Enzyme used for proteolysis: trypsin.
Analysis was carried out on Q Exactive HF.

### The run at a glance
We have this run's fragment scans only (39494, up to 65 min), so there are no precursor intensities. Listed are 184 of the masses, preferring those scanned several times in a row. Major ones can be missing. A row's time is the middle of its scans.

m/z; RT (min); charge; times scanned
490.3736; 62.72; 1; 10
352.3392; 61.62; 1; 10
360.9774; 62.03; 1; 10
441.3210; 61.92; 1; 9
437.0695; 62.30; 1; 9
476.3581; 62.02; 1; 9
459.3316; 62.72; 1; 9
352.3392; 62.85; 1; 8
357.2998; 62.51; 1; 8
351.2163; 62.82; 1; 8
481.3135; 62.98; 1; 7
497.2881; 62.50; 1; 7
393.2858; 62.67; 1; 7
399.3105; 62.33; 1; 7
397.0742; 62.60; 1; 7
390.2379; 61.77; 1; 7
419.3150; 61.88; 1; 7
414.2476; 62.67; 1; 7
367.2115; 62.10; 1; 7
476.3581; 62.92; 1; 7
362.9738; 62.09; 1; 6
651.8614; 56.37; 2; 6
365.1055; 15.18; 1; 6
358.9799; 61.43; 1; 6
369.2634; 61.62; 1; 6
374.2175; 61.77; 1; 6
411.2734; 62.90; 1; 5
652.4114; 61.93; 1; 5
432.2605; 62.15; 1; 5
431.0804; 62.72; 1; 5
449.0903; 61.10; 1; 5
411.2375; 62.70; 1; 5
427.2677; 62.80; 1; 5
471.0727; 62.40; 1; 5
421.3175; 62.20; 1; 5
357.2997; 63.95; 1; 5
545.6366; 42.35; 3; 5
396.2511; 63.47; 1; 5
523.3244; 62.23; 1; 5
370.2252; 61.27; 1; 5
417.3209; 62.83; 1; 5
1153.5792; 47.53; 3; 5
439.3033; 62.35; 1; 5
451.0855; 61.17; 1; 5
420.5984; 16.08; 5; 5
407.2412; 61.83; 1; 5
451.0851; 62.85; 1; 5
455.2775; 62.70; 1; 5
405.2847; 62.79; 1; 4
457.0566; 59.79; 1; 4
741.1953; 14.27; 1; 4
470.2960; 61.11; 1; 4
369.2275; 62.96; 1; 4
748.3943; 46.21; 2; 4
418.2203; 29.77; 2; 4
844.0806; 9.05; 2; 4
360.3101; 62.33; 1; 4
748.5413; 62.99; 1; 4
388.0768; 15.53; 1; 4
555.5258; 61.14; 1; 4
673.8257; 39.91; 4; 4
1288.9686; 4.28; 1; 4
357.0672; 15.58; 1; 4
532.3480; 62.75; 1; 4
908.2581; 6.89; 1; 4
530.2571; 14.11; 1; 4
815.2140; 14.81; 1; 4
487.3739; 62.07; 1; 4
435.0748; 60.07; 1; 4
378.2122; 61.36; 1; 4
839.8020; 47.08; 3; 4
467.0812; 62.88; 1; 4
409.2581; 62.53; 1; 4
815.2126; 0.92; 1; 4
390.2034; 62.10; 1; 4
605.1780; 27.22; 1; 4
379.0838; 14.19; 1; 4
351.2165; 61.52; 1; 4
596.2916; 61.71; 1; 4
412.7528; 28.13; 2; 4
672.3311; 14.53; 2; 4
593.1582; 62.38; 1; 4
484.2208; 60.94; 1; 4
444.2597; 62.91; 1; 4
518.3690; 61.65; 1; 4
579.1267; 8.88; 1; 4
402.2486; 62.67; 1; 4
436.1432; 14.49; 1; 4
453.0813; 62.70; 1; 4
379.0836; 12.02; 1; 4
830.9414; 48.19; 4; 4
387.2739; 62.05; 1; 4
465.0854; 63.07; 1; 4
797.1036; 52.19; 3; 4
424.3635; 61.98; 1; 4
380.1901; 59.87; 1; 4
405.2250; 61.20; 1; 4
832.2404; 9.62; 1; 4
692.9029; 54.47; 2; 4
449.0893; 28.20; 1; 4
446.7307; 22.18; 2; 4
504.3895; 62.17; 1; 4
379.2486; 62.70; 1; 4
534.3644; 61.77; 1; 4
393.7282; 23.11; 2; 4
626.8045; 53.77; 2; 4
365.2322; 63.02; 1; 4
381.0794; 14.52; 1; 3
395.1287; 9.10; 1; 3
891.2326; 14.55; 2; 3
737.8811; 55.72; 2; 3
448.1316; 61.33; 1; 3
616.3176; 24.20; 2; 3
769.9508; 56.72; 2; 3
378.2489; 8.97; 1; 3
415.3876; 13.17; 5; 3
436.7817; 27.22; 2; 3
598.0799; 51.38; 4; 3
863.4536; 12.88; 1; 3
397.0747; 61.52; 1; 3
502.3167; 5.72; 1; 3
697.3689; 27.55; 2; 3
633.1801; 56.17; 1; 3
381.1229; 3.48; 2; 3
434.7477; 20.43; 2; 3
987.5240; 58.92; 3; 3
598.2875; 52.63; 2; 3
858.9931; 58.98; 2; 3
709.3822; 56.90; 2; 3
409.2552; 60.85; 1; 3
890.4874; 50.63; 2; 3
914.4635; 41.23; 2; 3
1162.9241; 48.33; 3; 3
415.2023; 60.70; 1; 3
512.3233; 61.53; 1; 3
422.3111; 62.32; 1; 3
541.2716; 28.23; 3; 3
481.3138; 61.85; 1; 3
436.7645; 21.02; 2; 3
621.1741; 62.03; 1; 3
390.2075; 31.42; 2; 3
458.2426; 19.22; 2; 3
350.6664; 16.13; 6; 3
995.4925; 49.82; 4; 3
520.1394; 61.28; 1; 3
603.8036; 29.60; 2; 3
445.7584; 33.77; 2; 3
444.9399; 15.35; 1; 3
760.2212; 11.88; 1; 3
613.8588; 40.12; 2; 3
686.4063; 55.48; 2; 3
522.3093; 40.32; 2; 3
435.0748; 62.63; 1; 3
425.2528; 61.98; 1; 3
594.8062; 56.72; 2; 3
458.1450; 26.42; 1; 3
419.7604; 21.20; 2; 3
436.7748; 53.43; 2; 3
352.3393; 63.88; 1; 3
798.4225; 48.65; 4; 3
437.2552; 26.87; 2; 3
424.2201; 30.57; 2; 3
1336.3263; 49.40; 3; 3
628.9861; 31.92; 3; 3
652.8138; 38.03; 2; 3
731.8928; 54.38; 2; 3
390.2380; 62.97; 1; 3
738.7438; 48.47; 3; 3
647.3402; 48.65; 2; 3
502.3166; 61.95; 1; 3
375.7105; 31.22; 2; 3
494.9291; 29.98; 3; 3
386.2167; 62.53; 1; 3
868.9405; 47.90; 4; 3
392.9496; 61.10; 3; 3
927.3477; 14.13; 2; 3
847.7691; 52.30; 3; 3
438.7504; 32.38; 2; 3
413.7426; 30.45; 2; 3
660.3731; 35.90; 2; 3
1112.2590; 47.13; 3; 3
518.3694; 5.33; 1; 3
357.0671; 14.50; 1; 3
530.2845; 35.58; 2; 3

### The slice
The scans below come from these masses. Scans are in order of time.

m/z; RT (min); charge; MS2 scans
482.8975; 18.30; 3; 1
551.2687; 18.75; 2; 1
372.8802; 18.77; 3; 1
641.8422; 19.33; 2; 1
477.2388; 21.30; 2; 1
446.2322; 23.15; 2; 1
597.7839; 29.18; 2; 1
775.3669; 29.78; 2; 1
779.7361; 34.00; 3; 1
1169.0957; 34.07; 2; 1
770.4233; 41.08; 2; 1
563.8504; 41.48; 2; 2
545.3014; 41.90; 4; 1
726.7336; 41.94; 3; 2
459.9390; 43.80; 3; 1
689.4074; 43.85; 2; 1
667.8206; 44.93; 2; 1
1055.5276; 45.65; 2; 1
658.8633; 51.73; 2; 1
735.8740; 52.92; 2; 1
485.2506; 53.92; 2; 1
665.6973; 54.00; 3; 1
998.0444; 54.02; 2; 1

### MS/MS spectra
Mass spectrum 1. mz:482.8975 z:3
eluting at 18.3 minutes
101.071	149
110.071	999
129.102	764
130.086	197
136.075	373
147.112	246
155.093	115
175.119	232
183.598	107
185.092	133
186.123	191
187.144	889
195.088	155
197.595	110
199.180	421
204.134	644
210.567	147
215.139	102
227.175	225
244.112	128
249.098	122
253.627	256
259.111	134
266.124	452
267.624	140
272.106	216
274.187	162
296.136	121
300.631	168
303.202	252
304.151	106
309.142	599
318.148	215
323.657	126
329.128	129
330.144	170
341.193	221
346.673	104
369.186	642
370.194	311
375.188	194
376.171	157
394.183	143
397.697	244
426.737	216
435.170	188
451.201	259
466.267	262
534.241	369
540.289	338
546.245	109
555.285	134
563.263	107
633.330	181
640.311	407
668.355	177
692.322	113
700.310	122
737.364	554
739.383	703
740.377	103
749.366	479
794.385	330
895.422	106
Assigned peaks:
Q immonium: 101.071
H immonium: 110.071
y1-H2O: 129.102
y1-NH3: 130.086
Y immonium: 136.075
y1: 147.112
y2-H2O: 186.123
b3^2+: 197.595
y2: 204.134
internal PC[+71.0371]-CO: 244.112
b2-NH3: 249.098
b2: 266.124
b5-H2O^2+: 267.624
internal PC[+71.0371]: 272.106
y3: 303.202
b6-H2O^2+: 318.148
internal GPC[+71.0371]: 329.128
y6^2+: 369.186
b3-H2O: 376.171
b3: 394.183
y7^2+: 397.697
internal PC[+71.0371]Y: 435.170
b4: 451.201
y4: 466.267
b5-H2O: 534.241
y5: 640.311
y6: 737.364
y7: 794.385
Candidates: {"HQQGTTGPC[+71.0371]YVGK": 0.90}

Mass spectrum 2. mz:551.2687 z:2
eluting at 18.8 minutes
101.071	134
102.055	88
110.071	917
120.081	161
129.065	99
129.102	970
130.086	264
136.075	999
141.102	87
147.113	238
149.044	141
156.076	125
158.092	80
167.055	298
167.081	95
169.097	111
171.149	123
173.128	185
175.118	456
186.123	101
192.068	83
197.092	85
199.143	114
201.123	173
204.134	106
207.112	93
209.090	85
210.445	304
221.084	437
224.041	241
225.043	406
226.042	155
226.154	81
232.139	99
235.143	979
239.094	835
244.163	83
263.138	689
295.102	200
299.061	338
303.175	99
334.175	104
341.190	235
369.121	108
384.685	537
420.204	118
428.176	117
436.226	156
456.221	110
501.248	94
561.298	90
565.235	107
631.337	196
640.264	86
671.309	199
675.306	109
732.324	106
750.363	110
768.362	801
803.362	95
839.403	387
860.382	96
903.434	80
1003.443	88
Assigned peaks:
Q immonium: 101.071
H immonium: 110.071
y1-H2O: 129.102
y1-NH3: 130.086
Y immonium: 136.075
internal AP-CO: 141.102
y1: 147.113
internal AP: 169.097
y2-H2O: 186.123
y2: 204.134
a2: 235.143
b2: 263.138
b3: 334.175
y3: 341.190
y7^2+: 384.685
y8^2+: 420.204
internal PSQD: 428.176
y4: 456.221
internal PSQDH: 565.235
y6: 671.309
y7: 768.362
y8: 839.403
Candidates: {"VYAPSQDHGK": 0.99}

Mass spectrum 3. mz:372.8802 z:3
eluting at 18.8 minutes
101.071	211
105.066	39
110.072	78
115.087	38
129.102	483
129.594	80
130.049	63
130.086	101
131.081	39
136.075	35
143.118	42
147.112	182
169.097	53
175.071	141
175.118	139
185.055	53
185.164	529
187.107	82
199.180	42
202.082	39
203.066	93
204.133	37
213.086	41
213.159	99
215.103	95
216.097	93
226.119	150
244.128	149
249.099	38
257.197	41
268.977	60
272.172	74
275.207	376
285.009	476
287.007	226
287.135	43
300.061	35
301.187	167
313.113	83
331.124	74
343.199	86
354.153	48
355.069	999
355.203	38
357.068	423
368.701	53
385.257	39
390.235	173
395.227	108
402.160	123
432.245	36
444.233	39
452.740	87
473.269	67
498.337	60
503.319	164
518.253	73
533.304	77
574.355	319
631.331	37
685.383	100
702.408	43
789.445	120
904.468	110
Assigned peaks:
Q immonium: 101.071
y1-H2O: 129.102
y2-NH3^2+: 129.594
y1-NH3: 130.086
y1: 147.112
a2: 185.164
y3-NH3^2+: 187.107
b2: 213.159
y2-H2O: 257.197
y2: 275.207
internal SQA: 287.135
internal DSQ-H2O: 313.113
internal DSQ: 331.124
y6-NH3^2+: 343.199
y3: 390.235
y7^2+: 395.227
internal DSQA: 402.160
y8^2+: 452.740
y4: 503.319
y5: 574.355
y6-NH3: 685.383
y6: 702.408
y7: 789.445
y8: 904.468
Candidates: {"LVDSQAIDKK": 0.99}

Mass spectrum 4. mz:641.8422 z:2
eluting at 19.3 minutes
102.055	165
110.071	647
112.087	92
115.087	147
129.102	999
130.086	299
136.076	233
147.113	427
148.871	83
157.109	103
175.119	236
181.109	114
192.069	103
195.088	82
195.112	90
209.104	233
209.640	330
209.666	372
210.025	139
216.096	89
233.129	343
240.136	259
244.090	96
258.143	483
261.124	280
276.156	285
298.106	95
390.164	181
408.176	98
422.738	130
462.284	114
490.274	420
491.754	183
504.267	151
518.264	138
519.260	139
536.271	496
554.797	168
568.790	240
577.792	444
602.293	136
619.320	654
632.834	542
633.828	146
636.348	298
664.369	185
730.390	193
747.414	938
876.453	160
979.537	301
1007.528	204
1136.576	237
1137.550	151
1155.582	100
Assigned peaks:
E immonium: 102.055
R-NH3 immonium: 112.087
y1-H2O: 129.102
y1-NH3: 130.086
Y immonium: 136.076
y1: 147.113
internal PY-CO: 233.129
y2-H2O: 258.143
internal PY: 261.124
y2: 276.156
internal PYE: 390.164
b7^2+: 422.738
a4: 462.284
b4: 490.274
b8^2+: 504.267
y4-H2O: 518.264
y4: 536.271
b9^2+: 568.790
b5-NH3: 602.293
b5: 619.320
precursor-H2O^2+: 632.834
y5: 664.369
b6-NH3: 730.390
b6: 747.414
a8: 979.537
b8: 1007.528
b9: 1136.576
Candidates: {"RYGIEKPYEK": 0.99}

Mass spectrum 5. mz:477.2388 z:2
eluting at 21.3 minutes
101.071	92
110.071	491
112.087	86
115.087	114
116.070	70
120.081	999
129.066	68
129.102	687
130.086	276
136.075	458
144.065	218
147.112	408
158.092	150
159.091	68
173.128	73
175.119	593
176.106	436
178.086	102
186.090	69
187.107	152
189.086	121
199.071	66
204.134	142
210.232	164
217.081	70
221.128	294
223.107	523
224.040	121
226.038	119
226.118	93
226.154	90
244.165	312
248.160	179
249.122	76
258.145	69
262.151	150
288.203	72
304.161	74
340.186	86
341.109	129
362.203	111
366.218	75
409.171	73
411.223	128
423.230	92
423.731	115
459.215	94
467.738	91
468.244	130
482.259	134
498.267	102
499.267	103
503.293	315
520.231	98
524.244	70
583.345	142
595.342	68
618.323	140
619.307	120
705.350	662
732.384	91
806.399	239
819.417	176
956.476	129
Assigned peaks:
Q immonium: 101.071
R-NH3 immonium: 112.087
F immonium: 120.081
y1-NH3: 158.092
y1: 175.119
a2: 221.128
b2: 249.122
y2: 288.203
y4: 503.293
y5: 618.323
y6: 705.350
y7: 806.399
Candidates: {"FTSDSQLR": 0.99}

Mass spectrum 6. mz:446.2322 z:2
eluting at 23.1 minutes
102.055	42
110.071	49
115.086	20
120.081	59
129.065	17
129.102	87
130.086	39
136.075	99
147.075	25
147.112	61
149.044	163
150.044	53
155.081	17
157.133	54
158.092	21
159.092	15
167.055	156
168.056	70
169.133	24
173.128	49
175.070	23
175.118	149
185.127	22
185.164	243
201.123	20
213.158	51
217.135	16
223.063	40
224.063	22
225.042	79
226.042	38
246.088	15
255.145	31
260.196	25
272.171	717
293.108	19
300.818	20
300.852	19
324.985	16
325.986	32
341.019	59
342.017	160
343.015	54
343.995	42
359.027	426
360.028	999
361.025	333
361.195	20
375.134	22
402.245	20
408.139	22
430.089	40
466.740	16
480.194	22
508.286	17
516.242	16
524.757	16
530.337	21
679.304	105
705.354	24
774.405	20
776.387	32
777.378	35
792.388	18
Assigned peaks:
E immonium: 102.055
Y immonium: 136.075
y1-NH3: 158.092
y1: 175.118
a2: 185.164
b2: 213.158
y2-NH3: 255.145
y2: 272.171
internal YED: 408.139
y4: 516.242
y5: 679.304
y6: 792.388
Candidates: {"VIYEDPR": 0.95}

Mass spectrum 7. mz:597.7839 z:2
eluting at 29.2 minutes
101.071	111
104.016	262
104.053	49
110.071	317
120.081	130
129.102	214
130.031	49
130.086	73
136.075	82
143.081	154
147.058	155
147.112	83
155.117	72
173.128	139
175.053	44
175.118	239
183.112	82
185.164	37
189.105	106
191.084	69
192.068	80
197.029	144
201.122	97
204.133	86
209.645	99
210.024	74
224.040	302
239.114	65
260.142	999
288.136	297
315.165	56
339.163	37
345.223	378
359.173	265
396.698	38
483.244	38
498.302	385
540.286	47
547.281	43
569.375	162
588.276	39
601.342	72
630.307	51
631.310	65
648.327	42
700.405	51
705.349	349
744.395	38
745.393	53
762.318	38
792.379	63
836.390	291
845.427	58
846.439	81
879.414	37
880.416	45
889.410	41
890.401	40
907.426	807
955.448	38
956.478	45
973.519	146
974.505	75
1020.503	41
Assigned peaks:
M immonium: 104.053
a1: 147.058
y1: 175.118
a2: 260.142
b2: 288.136
y3: 345.223
b3: 359.173
y5: 547.281
y6: 648.327
y7: 705.349
y8: 836.390
y9-H2O: 889.410
y9-NH3: 890.401
y9: 907.426
y10: 1020.503
Candidates: {"C[+71.0371]IAMGTSDGLR": 0.90}

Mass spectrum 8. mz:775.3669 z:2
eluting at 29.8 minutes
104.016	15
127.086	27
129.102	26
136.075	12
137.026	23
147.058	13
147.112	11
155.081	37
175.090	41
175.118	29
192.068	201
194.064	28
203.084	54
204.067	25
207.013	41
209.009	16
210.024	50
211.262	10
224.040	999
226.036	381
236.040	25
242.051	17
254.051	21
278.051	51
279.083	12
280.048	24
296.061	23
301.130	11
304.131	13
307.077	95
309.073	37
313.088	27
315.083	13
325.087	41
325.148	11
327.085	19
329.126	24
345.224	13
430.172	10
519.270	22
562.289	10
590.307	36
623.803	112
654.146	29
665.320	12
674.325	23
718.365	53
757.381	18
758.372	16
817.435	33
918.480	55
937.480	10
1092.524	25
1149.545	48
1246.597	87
Assigned peaks:
a2: 175.090
y1: 175.118
b2: 203.084
b3: 304.131
internal PGC[+71.0371]: 329.126
y3: 345.224
internal TPGC[+71.0371]: 430.172
y4: 519.270
y5: 590.307
y11^2+: 623.803
y12-H2O^2+: 665.320
y12^2+: 674.325
y6: 718.365
y7: 817.435
y8: 918.480
y9: 1092.524
y10: 1149.545
y11: 1246.597
Candidates: {"AMTPGC[+71.0371]TVQAC[+71.0371]GLR": 0.90}

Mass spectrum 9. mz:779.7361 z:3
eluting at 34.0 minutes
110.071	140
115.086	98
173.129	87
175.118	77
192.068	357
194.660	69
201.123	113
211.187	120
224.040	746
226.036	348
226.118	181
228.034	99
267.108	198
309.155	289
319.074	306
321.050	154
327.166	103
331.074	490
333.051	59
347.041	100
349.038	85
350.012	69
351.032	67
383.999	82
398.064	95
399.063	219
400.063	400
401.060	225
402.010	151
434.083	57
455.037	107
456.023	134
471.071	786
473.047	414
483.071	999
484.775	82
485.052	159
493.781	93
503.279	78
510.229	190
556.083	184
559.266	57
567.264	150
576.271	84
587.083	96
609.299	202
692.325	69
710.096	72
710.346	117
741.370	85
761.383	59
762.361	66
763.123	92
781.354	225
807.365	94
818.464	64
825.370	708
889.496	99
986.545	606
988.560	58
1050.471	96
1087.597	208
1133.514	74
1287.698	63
Assigned peaks:
H immonium: 110.071
b2: 267.108
internal PQT-H2O: 309.155
internal PQT: 327.166
y9-H2O^2+: 484.775
y9^2+: 493.781
y4: 503.279
b5: 510.229
b11-H2O^2+: 567.264
b11^2+: 576.271
b6: 609.299
b7-H2O: 692.325
b7: 710.346
b8-H2O: 807.365
y7: 818.464
b8: 825.370
y8: 889.496
y9: 986.545
b10: 1050.471
y10: 1087.597
b11-H2O: 1133.514
y12: 1287.698
Candidates: {"HESGVVTDPQTVTPATTLQEVK": 0.99}

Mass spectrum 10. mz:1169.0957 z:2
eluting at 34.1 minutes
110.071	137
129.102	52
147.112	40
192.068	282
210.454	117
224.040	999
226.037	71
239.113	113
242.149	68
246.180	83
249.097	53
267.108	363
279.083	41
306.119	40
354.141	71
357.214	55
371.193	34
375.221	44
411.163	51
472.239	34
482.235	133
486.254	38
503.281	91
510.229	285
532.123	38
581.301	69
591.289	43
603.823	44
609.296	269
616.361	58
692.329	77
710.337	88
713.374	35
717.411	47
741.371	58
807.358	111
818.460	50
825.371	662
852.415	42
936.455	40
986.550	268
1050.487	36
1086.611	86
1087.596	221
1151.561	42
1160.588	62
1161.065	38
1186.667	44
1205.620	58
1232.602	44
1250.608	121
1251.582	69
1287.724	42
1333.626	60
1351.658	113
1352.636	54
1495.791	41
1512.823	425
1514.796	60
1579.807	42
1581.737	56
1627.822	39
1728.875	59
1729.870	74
The same neutral mass as scan 9, in a different charge state and at about the same time. The peaks in common include that scan's b7, b8, b10, y4, y7, y9, y10 and y12.
Assigned peaks:
H immonium: 110.071
y1-H2O: 129.102
y1: 147.112
a2: 239.113
internal LQ: 242.149
y2: 246.180
b2-H2O: 249.097
b2: 267.108
b3: 354.141
y3-H2O: 357.214
internal LQE: 371.193
y3: 375.221
b4: 411.163
internal TLQE: 472.239
a5: 482.235
y4-NH3: 486.254
y4: 503.281
b5: 510.229
a6: 581.301
b6-H2O: 591.289
b6: 609.296
y5: 616.361
b7-H2O: 692.329
b7: 710.337
y6: 717.411
b8-H2O: 807.358
y7: 818.460
b8: 825.371
b17-H2O^2+: 852.415
y9: 986.550
b10: 1050.487
y10: 1087.596
precursor-NH3^2+: 1160.588
y11: 1186.667
b12-H2O: 1232.602
b12: 1250.608
y12: 1287.724
b13-H2O: 1333.626
b13: 1351.658
y14-NH3: 1495.791
y14: 1512.823
y16: 1728.875
y16 isotope: 1729.870
Candidates: {"HESGVVTDPQTVTPATTLQEVK": 0.99}

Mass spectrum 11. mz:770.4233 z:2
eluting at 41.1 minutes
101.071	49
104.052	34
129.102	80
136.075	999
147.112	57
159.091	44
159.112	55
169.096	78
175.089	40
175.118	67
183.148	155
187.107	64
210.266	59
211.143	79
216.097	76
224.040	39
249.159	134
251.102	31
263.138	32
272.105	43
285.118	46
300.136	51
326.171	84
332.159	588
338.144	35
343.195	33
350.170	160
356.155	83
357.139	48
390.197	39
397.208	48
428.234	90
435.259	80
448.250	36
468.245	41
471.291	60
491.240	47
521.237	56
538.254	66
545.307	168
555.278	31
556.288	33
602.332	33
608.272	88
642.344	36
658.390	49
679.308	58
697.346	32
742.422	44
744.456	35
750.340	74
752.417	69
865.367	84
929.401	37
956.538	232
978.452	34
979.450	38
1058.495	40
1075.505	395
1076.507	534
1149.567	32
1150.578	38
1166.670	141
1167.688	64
Assigned peaks:
a1: 101.071
y1-H2O: 129.102
y1: 147.112
b2: 216.097
b3-H2O: 285.118
b4-H2O: 356.155
b4-NH3: 357.139
y7: 744.456
y9: 956.538
y11: 1166.670
Candidates: {"QSSAPLPDATAQLLK": 0.90}

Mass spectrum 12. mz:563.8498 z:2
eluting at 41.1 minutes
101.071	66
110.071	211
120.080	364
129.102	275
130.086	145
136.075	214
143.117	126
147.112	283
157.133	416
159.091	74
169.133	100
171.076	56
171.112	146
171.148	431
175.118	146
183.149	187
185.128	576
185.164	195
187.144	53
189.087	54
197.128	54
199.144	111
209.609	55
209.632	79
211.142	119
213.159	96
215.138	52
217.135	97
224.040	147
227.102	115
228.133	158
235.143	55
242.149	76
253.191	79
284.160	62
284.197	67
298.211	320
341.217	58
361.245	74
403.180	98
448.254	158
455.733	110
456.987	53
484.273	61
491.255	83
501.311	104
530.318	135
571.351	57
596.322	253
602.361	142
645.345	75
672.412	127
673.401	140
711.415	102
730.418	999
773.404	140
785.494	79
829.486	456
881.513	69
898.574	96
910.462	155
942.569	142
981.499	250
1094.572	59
Assigned peaks:
a2: 157.133
y1: 175.118
b2: 185.128
internal VGA: 228.133
b3: 298.211
internal LVGA: 341.217
y5: 501.311
y6: 602.361
y7: 673.401
y8: 730.418
y9: 829.486
y10: 942.569
Candidates: {"ALLVGATGLVGR": 0.99}

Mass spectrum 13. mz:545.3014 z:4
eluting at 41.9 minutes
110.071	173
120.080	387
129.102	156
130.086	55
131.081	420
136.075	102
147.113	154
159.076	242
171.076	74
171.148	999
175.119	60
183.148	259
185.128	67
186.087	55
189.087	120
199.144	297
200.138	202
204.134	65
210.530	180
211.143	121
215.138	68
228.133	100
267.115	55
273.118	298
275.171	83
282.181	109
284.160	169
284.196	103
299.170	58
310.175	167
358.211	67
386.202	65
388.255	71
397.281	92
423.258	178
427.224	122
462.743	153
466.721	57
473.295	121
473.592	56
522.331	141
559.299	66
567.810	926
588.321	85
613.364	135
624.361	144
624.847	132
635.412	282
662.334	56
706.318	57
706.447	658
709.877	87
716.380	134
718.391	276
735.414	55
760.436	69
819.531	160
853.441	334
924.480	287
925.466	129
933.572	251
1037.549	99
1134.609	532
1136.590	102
Assigned peaks:
H immonium: 110.071
F immonium: 120.080
y1-H2O: 129.102
y1-NH3: 130.086
y1: 147.113
y2: 204.134
y3: 275.171
y4: 388.255
y15^3+: 473.592
b6: 613.364
y15^2+: 709.877
b7: 760.436
Candidates: {"KLNSAVFPGGQGGPLMHVIAGK": 0.90}

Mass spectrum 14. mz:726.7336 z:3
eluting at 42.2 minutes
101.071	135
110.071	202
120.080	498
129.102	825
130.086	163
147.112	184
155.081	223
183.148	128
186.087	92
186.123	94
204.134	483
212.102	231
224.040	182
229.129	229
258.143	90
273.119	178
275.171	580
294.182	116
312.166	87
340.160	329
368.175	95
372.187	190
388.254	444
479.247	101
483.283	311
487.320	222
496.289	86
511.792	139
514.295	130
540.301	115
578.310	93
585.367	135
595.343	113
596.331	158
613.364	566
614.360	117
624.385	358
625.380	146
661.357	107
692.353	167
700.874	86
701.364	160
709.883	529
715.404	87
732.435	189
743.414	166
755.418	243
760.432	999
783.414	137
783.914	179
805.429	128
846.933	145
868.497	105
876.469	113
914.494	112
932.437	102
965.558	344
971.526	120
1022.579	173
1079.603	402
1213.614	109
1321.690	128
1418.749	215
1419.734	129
The same neutral mass as scan 13, at another charge and at about the same time. Recurring here: scan 13's b6, b7, y1, y2, y3, y4 and y15^2+.
Assigned peaks:
Q immonium: 101.071
H immonium: 110.071
F immonium: 120.080
y1-H2O: 129.102
y1-NH3: 130.086
y1: 147.112
internal PG: 155.081
internal GQ: 186.087
y2-H2O: 186.123
y2: 204.134
internal PGG: 212.102
y3-NH3: 258.143
internal NSA: 273.119
y3: 275.171
internal PGGQ: 340.160
internal MHV: 368.175
internal NSAV: 372.187
y4: 388.254
y9^2+: 483.283
y5: 487.320
b5-H2O: 496.289
y10^2+: 511.792
b5: 514.295
y11^2+: 540.301
internal PLMHV: 578.310
a6: 585.367
b6-NH3: 596.331
b6: 613.364
y6: 624.385
y14^2+: 661.357
y15-NH3^2+: 701.364
y15^2+: 709.883
a7: 732.435
b7-NH3: 743.414
y7: 755.418
b7: 760.432
y16^2+: 783.414
y16^2+ isotope: 783.914
y8: 868.497
b9: 914.494
y9: 965.558
b10: 971.526
y10: 1022.579
y11: 1079.603
b13: 1213.614
y14: 1321.690
y15: 1418.749
Candidates: {"KLNSAVFPGGQGGPLMHVIAGK": 0.99}

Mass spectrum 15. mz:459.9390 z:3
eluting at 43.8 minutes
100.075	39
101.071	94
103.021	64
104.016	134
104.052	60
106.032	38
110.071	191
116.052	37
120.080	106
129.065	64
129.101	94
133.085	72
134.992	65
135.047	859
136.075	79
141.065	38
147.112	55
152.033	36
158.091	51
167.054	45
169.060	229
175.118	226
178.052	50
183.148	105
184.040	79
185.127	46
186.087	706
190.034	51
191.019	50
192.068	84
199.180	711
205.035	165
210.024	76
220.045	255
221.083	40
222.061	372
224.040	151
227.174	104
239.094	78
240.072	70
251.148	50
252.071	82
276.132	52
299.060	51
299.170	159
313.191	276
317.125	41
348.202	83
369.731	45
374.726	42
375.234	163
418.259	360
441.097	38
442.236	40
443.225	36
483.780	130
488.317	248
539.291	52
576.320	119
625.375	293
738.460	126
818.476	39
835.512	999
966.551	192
Assigned peaks:
Q immonium: 101.071
M immonium: 104.052
H immonium: 110.071
y1-NH3: 158.091
y1: 175.118
internal GQ: 186.087
a2: 199.180
b2: 227.174
internal LH: 251.148
internal LGQ: 299.170
y5^2+: 313.191
internal GQM: 317.125
internal PLH: 348.202
y6^2+: 369.731
y3: 375.234
y7^2+: 418.259
y8^2+: 483.780
y4: 488.317
y9-NH3^2+: 539.291
y10^2+: 576.320
y5: 625.375
y6: 738.460
y7: 835.512
y8: 966.551
Candidates: {"LLGQMPLHISLR": 0.99}

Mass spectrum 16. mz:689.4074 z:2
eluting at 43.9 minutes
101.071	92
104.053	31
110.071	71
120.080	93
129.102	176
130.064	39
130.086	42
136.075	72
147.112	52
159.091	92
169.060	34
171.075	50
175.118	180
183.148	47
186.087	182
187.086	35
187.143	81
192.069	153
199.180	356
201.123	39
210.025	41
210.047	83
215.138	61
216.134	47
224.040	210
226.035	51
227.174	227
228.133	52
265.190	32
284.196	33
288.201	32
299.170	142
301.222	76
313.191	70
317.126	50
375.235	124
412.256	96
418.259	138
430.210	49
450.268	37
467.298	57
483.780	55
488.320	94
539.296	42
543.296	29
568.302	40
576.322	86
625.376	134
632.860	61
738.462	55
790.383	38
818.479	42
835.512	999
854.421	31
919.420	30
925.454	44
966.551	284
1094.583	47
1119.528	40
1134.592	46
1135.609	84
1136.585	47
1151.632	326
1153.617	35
The same neutral mass as scan 15, in a different charge state and at about the same time. The peaks in common include scan 15's y4, y5, y6, y7, y7^2+, y8, y8^2+ and y10^2+.
Assigned peaks:
Q immonium: 101.071
M immonium: 104.053
H immonium: 110.071
y1: 175.118
internal GQ: 186.087
a2: 199.180
internal IS: 201.123
b2: 227.174
b3: 284.196
y2: 288.201
internal LGQ: 299.170
internal GQM: 317.126
y3: 375.235
b4: 412.256
y7^2+: 418.259
internal LGQM: 430.210
y8^2+: 483.780
y4: 488.320
y9-NH3^2+: 539.296
b5: 543.296
y10^2+: 576.322
y5: 625.376
y11^2+: 632.860
y6: 738.462
y7-NH3: 818.479
y7: 835.512
y8: 966.551
y10: 1151.632
Candidates: {"LLGQMPLHISLR": 0.99}

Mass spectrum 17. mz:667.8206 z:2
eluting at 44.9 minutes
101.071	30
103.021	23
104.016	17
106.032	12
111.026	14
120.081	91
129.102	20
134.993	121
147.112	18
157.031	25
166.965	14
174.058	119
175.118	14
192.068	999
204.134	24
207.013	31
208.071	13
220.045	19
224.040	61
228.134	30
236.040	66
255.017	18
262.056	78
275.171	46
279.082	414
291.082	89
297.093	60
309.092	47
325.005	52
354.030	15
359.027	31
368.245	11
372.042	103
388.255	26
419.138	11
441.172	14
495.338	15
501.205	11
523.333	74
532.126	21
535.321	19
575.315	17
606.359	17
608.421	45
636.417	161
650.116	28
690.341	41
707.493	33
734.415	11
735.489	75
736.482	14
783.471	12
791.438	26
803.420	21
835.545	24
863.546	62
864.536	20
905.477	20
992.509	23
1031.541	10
Assigned peaks:
y1: 175.118
b4: 419.138
y5: 575.315
y6: 690.341
y7: 803.420
y9: 1031.541
Candidates: {"SSEDLLDLAESR": 0.90}
Likely also present: VRAPVIVQFSNGGAAFIAGK, charge 3, m/z 668.04; its peaks: y1 147.112, y2 204.134, y3 275.171, y4 388.255, b5 523.333, y5 535.321, y6 606.359, b6 636.417, y8 734.415, b7 735.489, y9 791.438, b8 863.546, y10 905.477, y11 992.509

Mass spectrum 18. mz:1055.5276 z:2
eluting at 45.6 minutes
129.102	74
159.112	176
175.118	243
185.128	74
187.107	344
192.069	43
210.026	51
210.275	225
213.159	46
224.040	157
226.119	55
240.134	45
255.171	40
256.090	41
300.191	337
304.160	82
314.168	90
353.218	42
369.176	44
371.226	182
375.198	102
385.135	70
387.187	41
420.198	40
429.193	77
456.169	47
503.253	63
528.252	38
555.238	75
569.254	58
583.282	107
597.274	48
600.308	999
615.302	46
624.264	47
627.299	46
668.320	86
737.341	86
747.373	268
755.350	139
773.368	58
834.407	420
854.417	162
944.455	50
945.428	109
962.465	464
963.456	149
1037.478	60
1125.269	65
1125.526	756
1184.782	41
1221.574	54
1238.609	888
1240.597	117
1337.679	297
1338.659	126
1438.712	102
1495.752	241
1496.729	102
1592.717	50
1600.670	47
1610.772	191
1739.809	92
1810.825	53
Assigned peaks:
a2: 159.112
y1: 175.118
internal IA: 185.128
b2: 187.107
internal VI: 213.159
internal PQ: 226.119
b3: 300.191
y2: 304.160
internal IAE: 314.168
b4-H2O: 353.218
b4: 371.226
y3: 375.198
internal IAED: 429.193
y4: 503.253
y5-NH3: 583.282
y5: 600.308
b6: 615.302
y6: 747.373
b8-H2O: 755.350
b8: 773.368
y7: 834.407
b9-H2O: 854.417
y8-H2O: 944.455
y8-NH3: 945.428
y8: 962.465
y9: 1125.526
y10-NH3: 1221.574
y10: 1238.609
y11: 1337.679
y12: 1438.712
y13: 1495.752
y14: 1610.772
y15: 1739.809
Candidates: {"SVIAEDGTVLYQSFPQAER": 0.99}

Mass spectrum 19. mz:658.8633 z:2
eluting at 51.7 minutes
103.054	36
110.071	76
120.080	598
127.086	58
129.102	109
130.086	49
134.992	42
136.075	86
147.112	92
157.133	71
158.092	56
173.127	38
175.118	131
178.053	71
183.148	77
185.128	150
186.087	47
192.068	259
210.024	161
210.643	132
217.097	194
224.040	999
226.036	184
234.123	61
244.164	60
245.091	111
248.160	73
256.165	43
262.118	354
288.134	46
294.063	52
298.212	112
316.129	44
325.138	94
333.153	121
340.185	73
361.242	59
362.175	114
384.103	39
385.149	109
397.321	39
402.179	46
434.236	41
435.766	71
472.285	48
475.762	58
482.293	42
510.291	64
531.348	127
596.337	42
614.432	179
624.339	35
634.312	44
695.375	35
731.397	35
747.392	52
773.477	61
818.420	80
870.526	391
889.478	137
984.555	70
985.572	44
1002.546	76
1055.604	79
Assigned peaks:
F immonium: 120.080
y1-H2O: 129.102
y1-NH3: 130.086
y1: 147.112
a2: 234.123
b2-NH3: 245.091
y2: 248.160
b2: 262.118
b3-NH3: 316.129
b3: 333.153
internal PLE: 340.185
y3: 361.242
y8^2+: 435.766
internal PLEGL: 510.291
y5: 531.348
y7: 773.477
y8: 870.526
y10: 1055.604
Candidates: {"FNANPLEGLLTK": 0.99}

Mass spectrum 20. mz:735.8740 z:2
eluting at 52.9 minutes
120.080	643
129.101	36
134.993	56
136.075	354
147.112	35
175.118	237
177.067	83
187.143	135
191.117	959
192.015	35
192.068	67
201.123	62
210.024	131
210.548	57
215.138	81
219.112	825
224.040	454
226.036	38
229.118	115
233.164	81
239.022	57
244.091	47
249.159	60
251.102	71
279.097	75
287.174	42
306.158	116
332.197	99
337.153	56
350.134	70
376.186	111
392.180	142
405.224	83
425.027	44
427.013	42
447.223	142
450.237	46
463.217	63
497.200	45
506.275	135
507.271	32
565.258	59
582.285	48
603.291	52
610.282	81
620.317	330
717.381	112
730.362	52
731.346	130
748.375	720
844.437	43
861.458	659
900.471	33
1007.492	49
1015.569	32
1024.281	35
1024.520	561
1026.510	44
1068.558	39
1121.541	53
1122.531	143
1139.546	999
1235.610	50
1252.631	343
Assigned peaks:
F immonium: 120.080
Y immonium: 136.075
y1: 175.118
a2: 191.117
internal TV: 201.123
b2: 219.112
internal ID: 229.118
internal DY-CO: 251.102
internal DY: 279.097
y2: 306.158
b3: 332.197
internal FID: 376.186
internal IDY: 392.180
y3: 405.224
b4: 447.223
y4: 506.275
y5-NH3: 603.291
b5: 610.282
y5: 620.317
y6-H2O: 730.362
y6-NH3: 731.346
y6: 748.375
y7-NH3: 844.437
y7: 861.458
y8-NH3: 1007.492
y8: 1024.520
y9-H2O: 1121.541
y9: 1139.546
y10-NH3: 1235.610
y10: 1252.631
Candidates: {"AFIDYLQNTVMR": 0.85, "AFIDYIQNTVMR": 0.15}
I/L variants: identical fragment masses.

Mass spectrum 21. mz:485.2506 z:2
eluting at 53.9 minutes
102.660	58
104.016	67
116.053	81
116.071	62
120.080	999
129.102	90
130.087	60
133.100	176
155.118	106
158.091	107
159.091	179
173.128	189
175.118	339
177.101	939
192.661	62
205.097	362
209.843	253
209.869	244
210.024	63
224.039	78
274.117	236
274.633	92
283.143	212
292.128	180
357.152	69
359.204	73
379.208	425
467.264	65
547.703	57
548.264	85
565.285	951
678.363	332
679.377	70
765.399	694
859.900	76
Assigned peaks:
F immonium: 120.080
y1-NH3: 158.091
W immonium: 159.091
y1: 175.118
a2: 177.101
b2: 205.097
b3-H2O: 274.117
y4-NH3^2+: 274.633
y4^2+: 283.143
b3: 292.128
y3: 379.208
y4-NH3: 548.264
y4: 565.285
y5: 678.363
y6: 765.399
Candidates: {"GFSLWGFR": 0.99}

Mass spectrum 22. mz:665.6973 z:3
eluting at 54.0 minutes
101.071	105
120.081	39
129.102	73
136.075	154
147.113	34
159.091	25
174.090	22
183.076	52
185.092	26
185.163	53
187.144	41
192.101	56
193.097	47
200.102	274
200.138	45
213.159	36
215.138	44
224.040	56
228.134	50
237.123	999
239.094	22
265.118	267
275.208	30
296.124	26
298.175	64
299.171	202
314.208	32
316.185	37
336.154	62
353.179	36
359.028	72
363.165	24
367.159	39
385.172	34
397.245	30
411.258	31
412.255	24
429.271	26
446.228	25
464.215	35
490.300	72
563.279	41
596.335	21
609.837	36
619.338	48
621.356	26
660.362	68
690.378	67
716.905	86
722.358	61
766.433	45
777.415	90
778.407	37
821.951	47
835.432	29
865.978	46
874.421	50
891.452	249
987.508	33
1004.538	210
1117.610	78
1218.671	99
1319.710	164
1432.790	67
Assigned peaks:
Q immonium: 101.071
y1-H2O: 129.102
Y immonium: 136.075
y1: 147.113
internal VI-CO: 185.163
internal IT-CO: 187.144
internal AQ: 200.102
internal QV-CO: 200.138
internal VI: 213.159
internal IT: 215.138
internal QV: 228.134
a2: 237.123
b2: 265.118
y2: 275.208
internal ITT-H2O: 298.175
internal AQV: 299.171
internal VIT: 314.208
internal ITT: 316.185
b3: 336.154
internal YAQ: 363.165
internal AQVI: 412.255
internal ITTL: 429.271
y8^2+: 446.228
b4: 464.215
y4: 490.300
b5: 563.279
y11^2+: 609.837
y5: 619.338
y12^2+: 660.362
y6: 690.378
y13^2+: 716.905
y14^2+: 766.433
b7: 777.415
y15-NH3^2+: 821.951
y16^2+: 865.978
y8-NH3: 874.421
y8: 891.452
y9-NH3: 987.508
y9: 1004.538
y10: 1117.610
b11: 1218.671
y12: 1319.710
y13: 1432.790
Candidates: {"TYAQVITTLINSAESQKK": 0.99}

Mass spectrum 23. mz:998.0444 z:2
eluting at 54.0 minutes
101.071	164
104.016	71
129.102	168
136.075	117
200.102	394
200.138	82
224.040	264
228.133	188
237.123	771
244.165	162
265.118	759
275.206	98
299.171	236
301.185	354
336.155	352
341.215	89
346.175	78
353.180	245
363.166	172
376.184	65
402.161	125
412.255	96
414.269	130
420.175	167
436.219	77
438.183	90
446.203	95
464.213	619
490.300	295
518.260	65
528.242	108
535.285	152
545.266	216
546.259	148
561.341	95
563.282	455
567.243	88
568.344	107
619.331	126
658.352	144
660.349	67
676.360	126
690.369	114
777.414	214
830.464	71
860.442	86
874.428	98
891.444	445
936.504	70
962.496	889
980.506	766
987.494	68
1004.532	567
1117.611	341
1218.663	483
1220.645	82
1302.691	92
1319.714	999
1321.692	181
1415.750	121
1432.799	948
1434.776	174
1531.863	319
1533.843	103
Same neutral mass as scan 22, in a different charge state and at about the same time. The peaks in common include scan 22's y5, y6, y8, y9, y10, y12, y12^2+ and y13.
Assigned peaks:
Q immonium: 101.071
y1-H2O: 129.102
Y immonium: 136.075
internal AQ: 200.102
internal QV-CO: 200.138
internal QV: 228.133
a2: 237.123
b2: 265.118
y2: 275.206
internal AQV: 299.171
b3: 336.155
internal QVI: 341.215
internal YAQ: 363.166
internal NSAE: 402.161
internal AQVI: 412.255
a4: 436.219
b4-H2O: 446.203
b4: 464.213
y4: 490.300
a5: 535.285
b5-H2O: 545.266
b5-NH3: 546.259
b5: 563.282
y5: 619.331
b6-H2O: 658.352
y12^2+: 660.349
b6: 676.360
y6: 690.369
b7: 777.414
y15^2+: 830.464
b8-H2O: 860.442
y8-NH3: 874.428
y8: 891.444
y9-NH3: 987.494
y9: 1004.532
y10: 1117.611
b11: 1218.663
y12-NH3: 1302.691
y12: 1319.714
y13-NH3: 1415.750
y13: 1432.799
y14: 1531.863
Candidates: {"TYAQVITTLINSAESQKK": 0.99}

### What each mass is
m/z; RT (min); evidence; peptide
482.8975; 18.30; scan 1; HQQGTTGPC[+71.0371]YVGK
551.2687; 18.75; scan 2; VYAPSQDHGK
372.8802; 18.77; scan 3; LVDSQAIDKK
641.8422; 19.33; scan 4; RYGIEKPYEK
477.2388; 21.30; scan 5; FTSDSQLR
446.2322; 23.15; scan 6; VIYEDPR
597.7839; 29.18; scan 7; C[+71.0371]IAMGTSDGLR
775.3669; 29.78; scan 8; AMTPGC[+71.0371]TVQAC[+71.0371]GLR
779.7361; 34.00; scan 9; HESGVVTDPQTVTPATTLQEVK
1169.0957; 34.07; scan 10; HESGVVTDPQTVTPATTLQEVK
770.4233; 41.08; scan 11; QSSAPLPDATAQLLK
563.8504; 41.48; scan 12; ALLVGATGLVGR
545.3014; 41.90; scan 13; KLNSAVFPGGQGGPLMHVIAGK
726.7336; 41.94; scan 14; KLNSAVFPGGQGGPLMHVIAGK
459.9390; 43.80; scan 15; LLGQMPLHISLR
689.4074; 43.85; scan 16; LLGQMPLHISLR
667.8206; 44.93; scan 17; SSEDLLDLAESR
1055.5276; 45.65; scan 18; SVIAEDGTVLYQSFPQAER
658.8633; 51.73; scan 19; FNANPLEGLLTK
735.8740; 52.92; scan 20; AFIDYLQNTVMR
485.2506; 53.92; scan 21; GFSLWGFR
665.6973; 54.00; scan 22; TYAQVITTLINSAESQKK
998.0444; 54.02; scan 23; TYAQVITTLINSAESQKK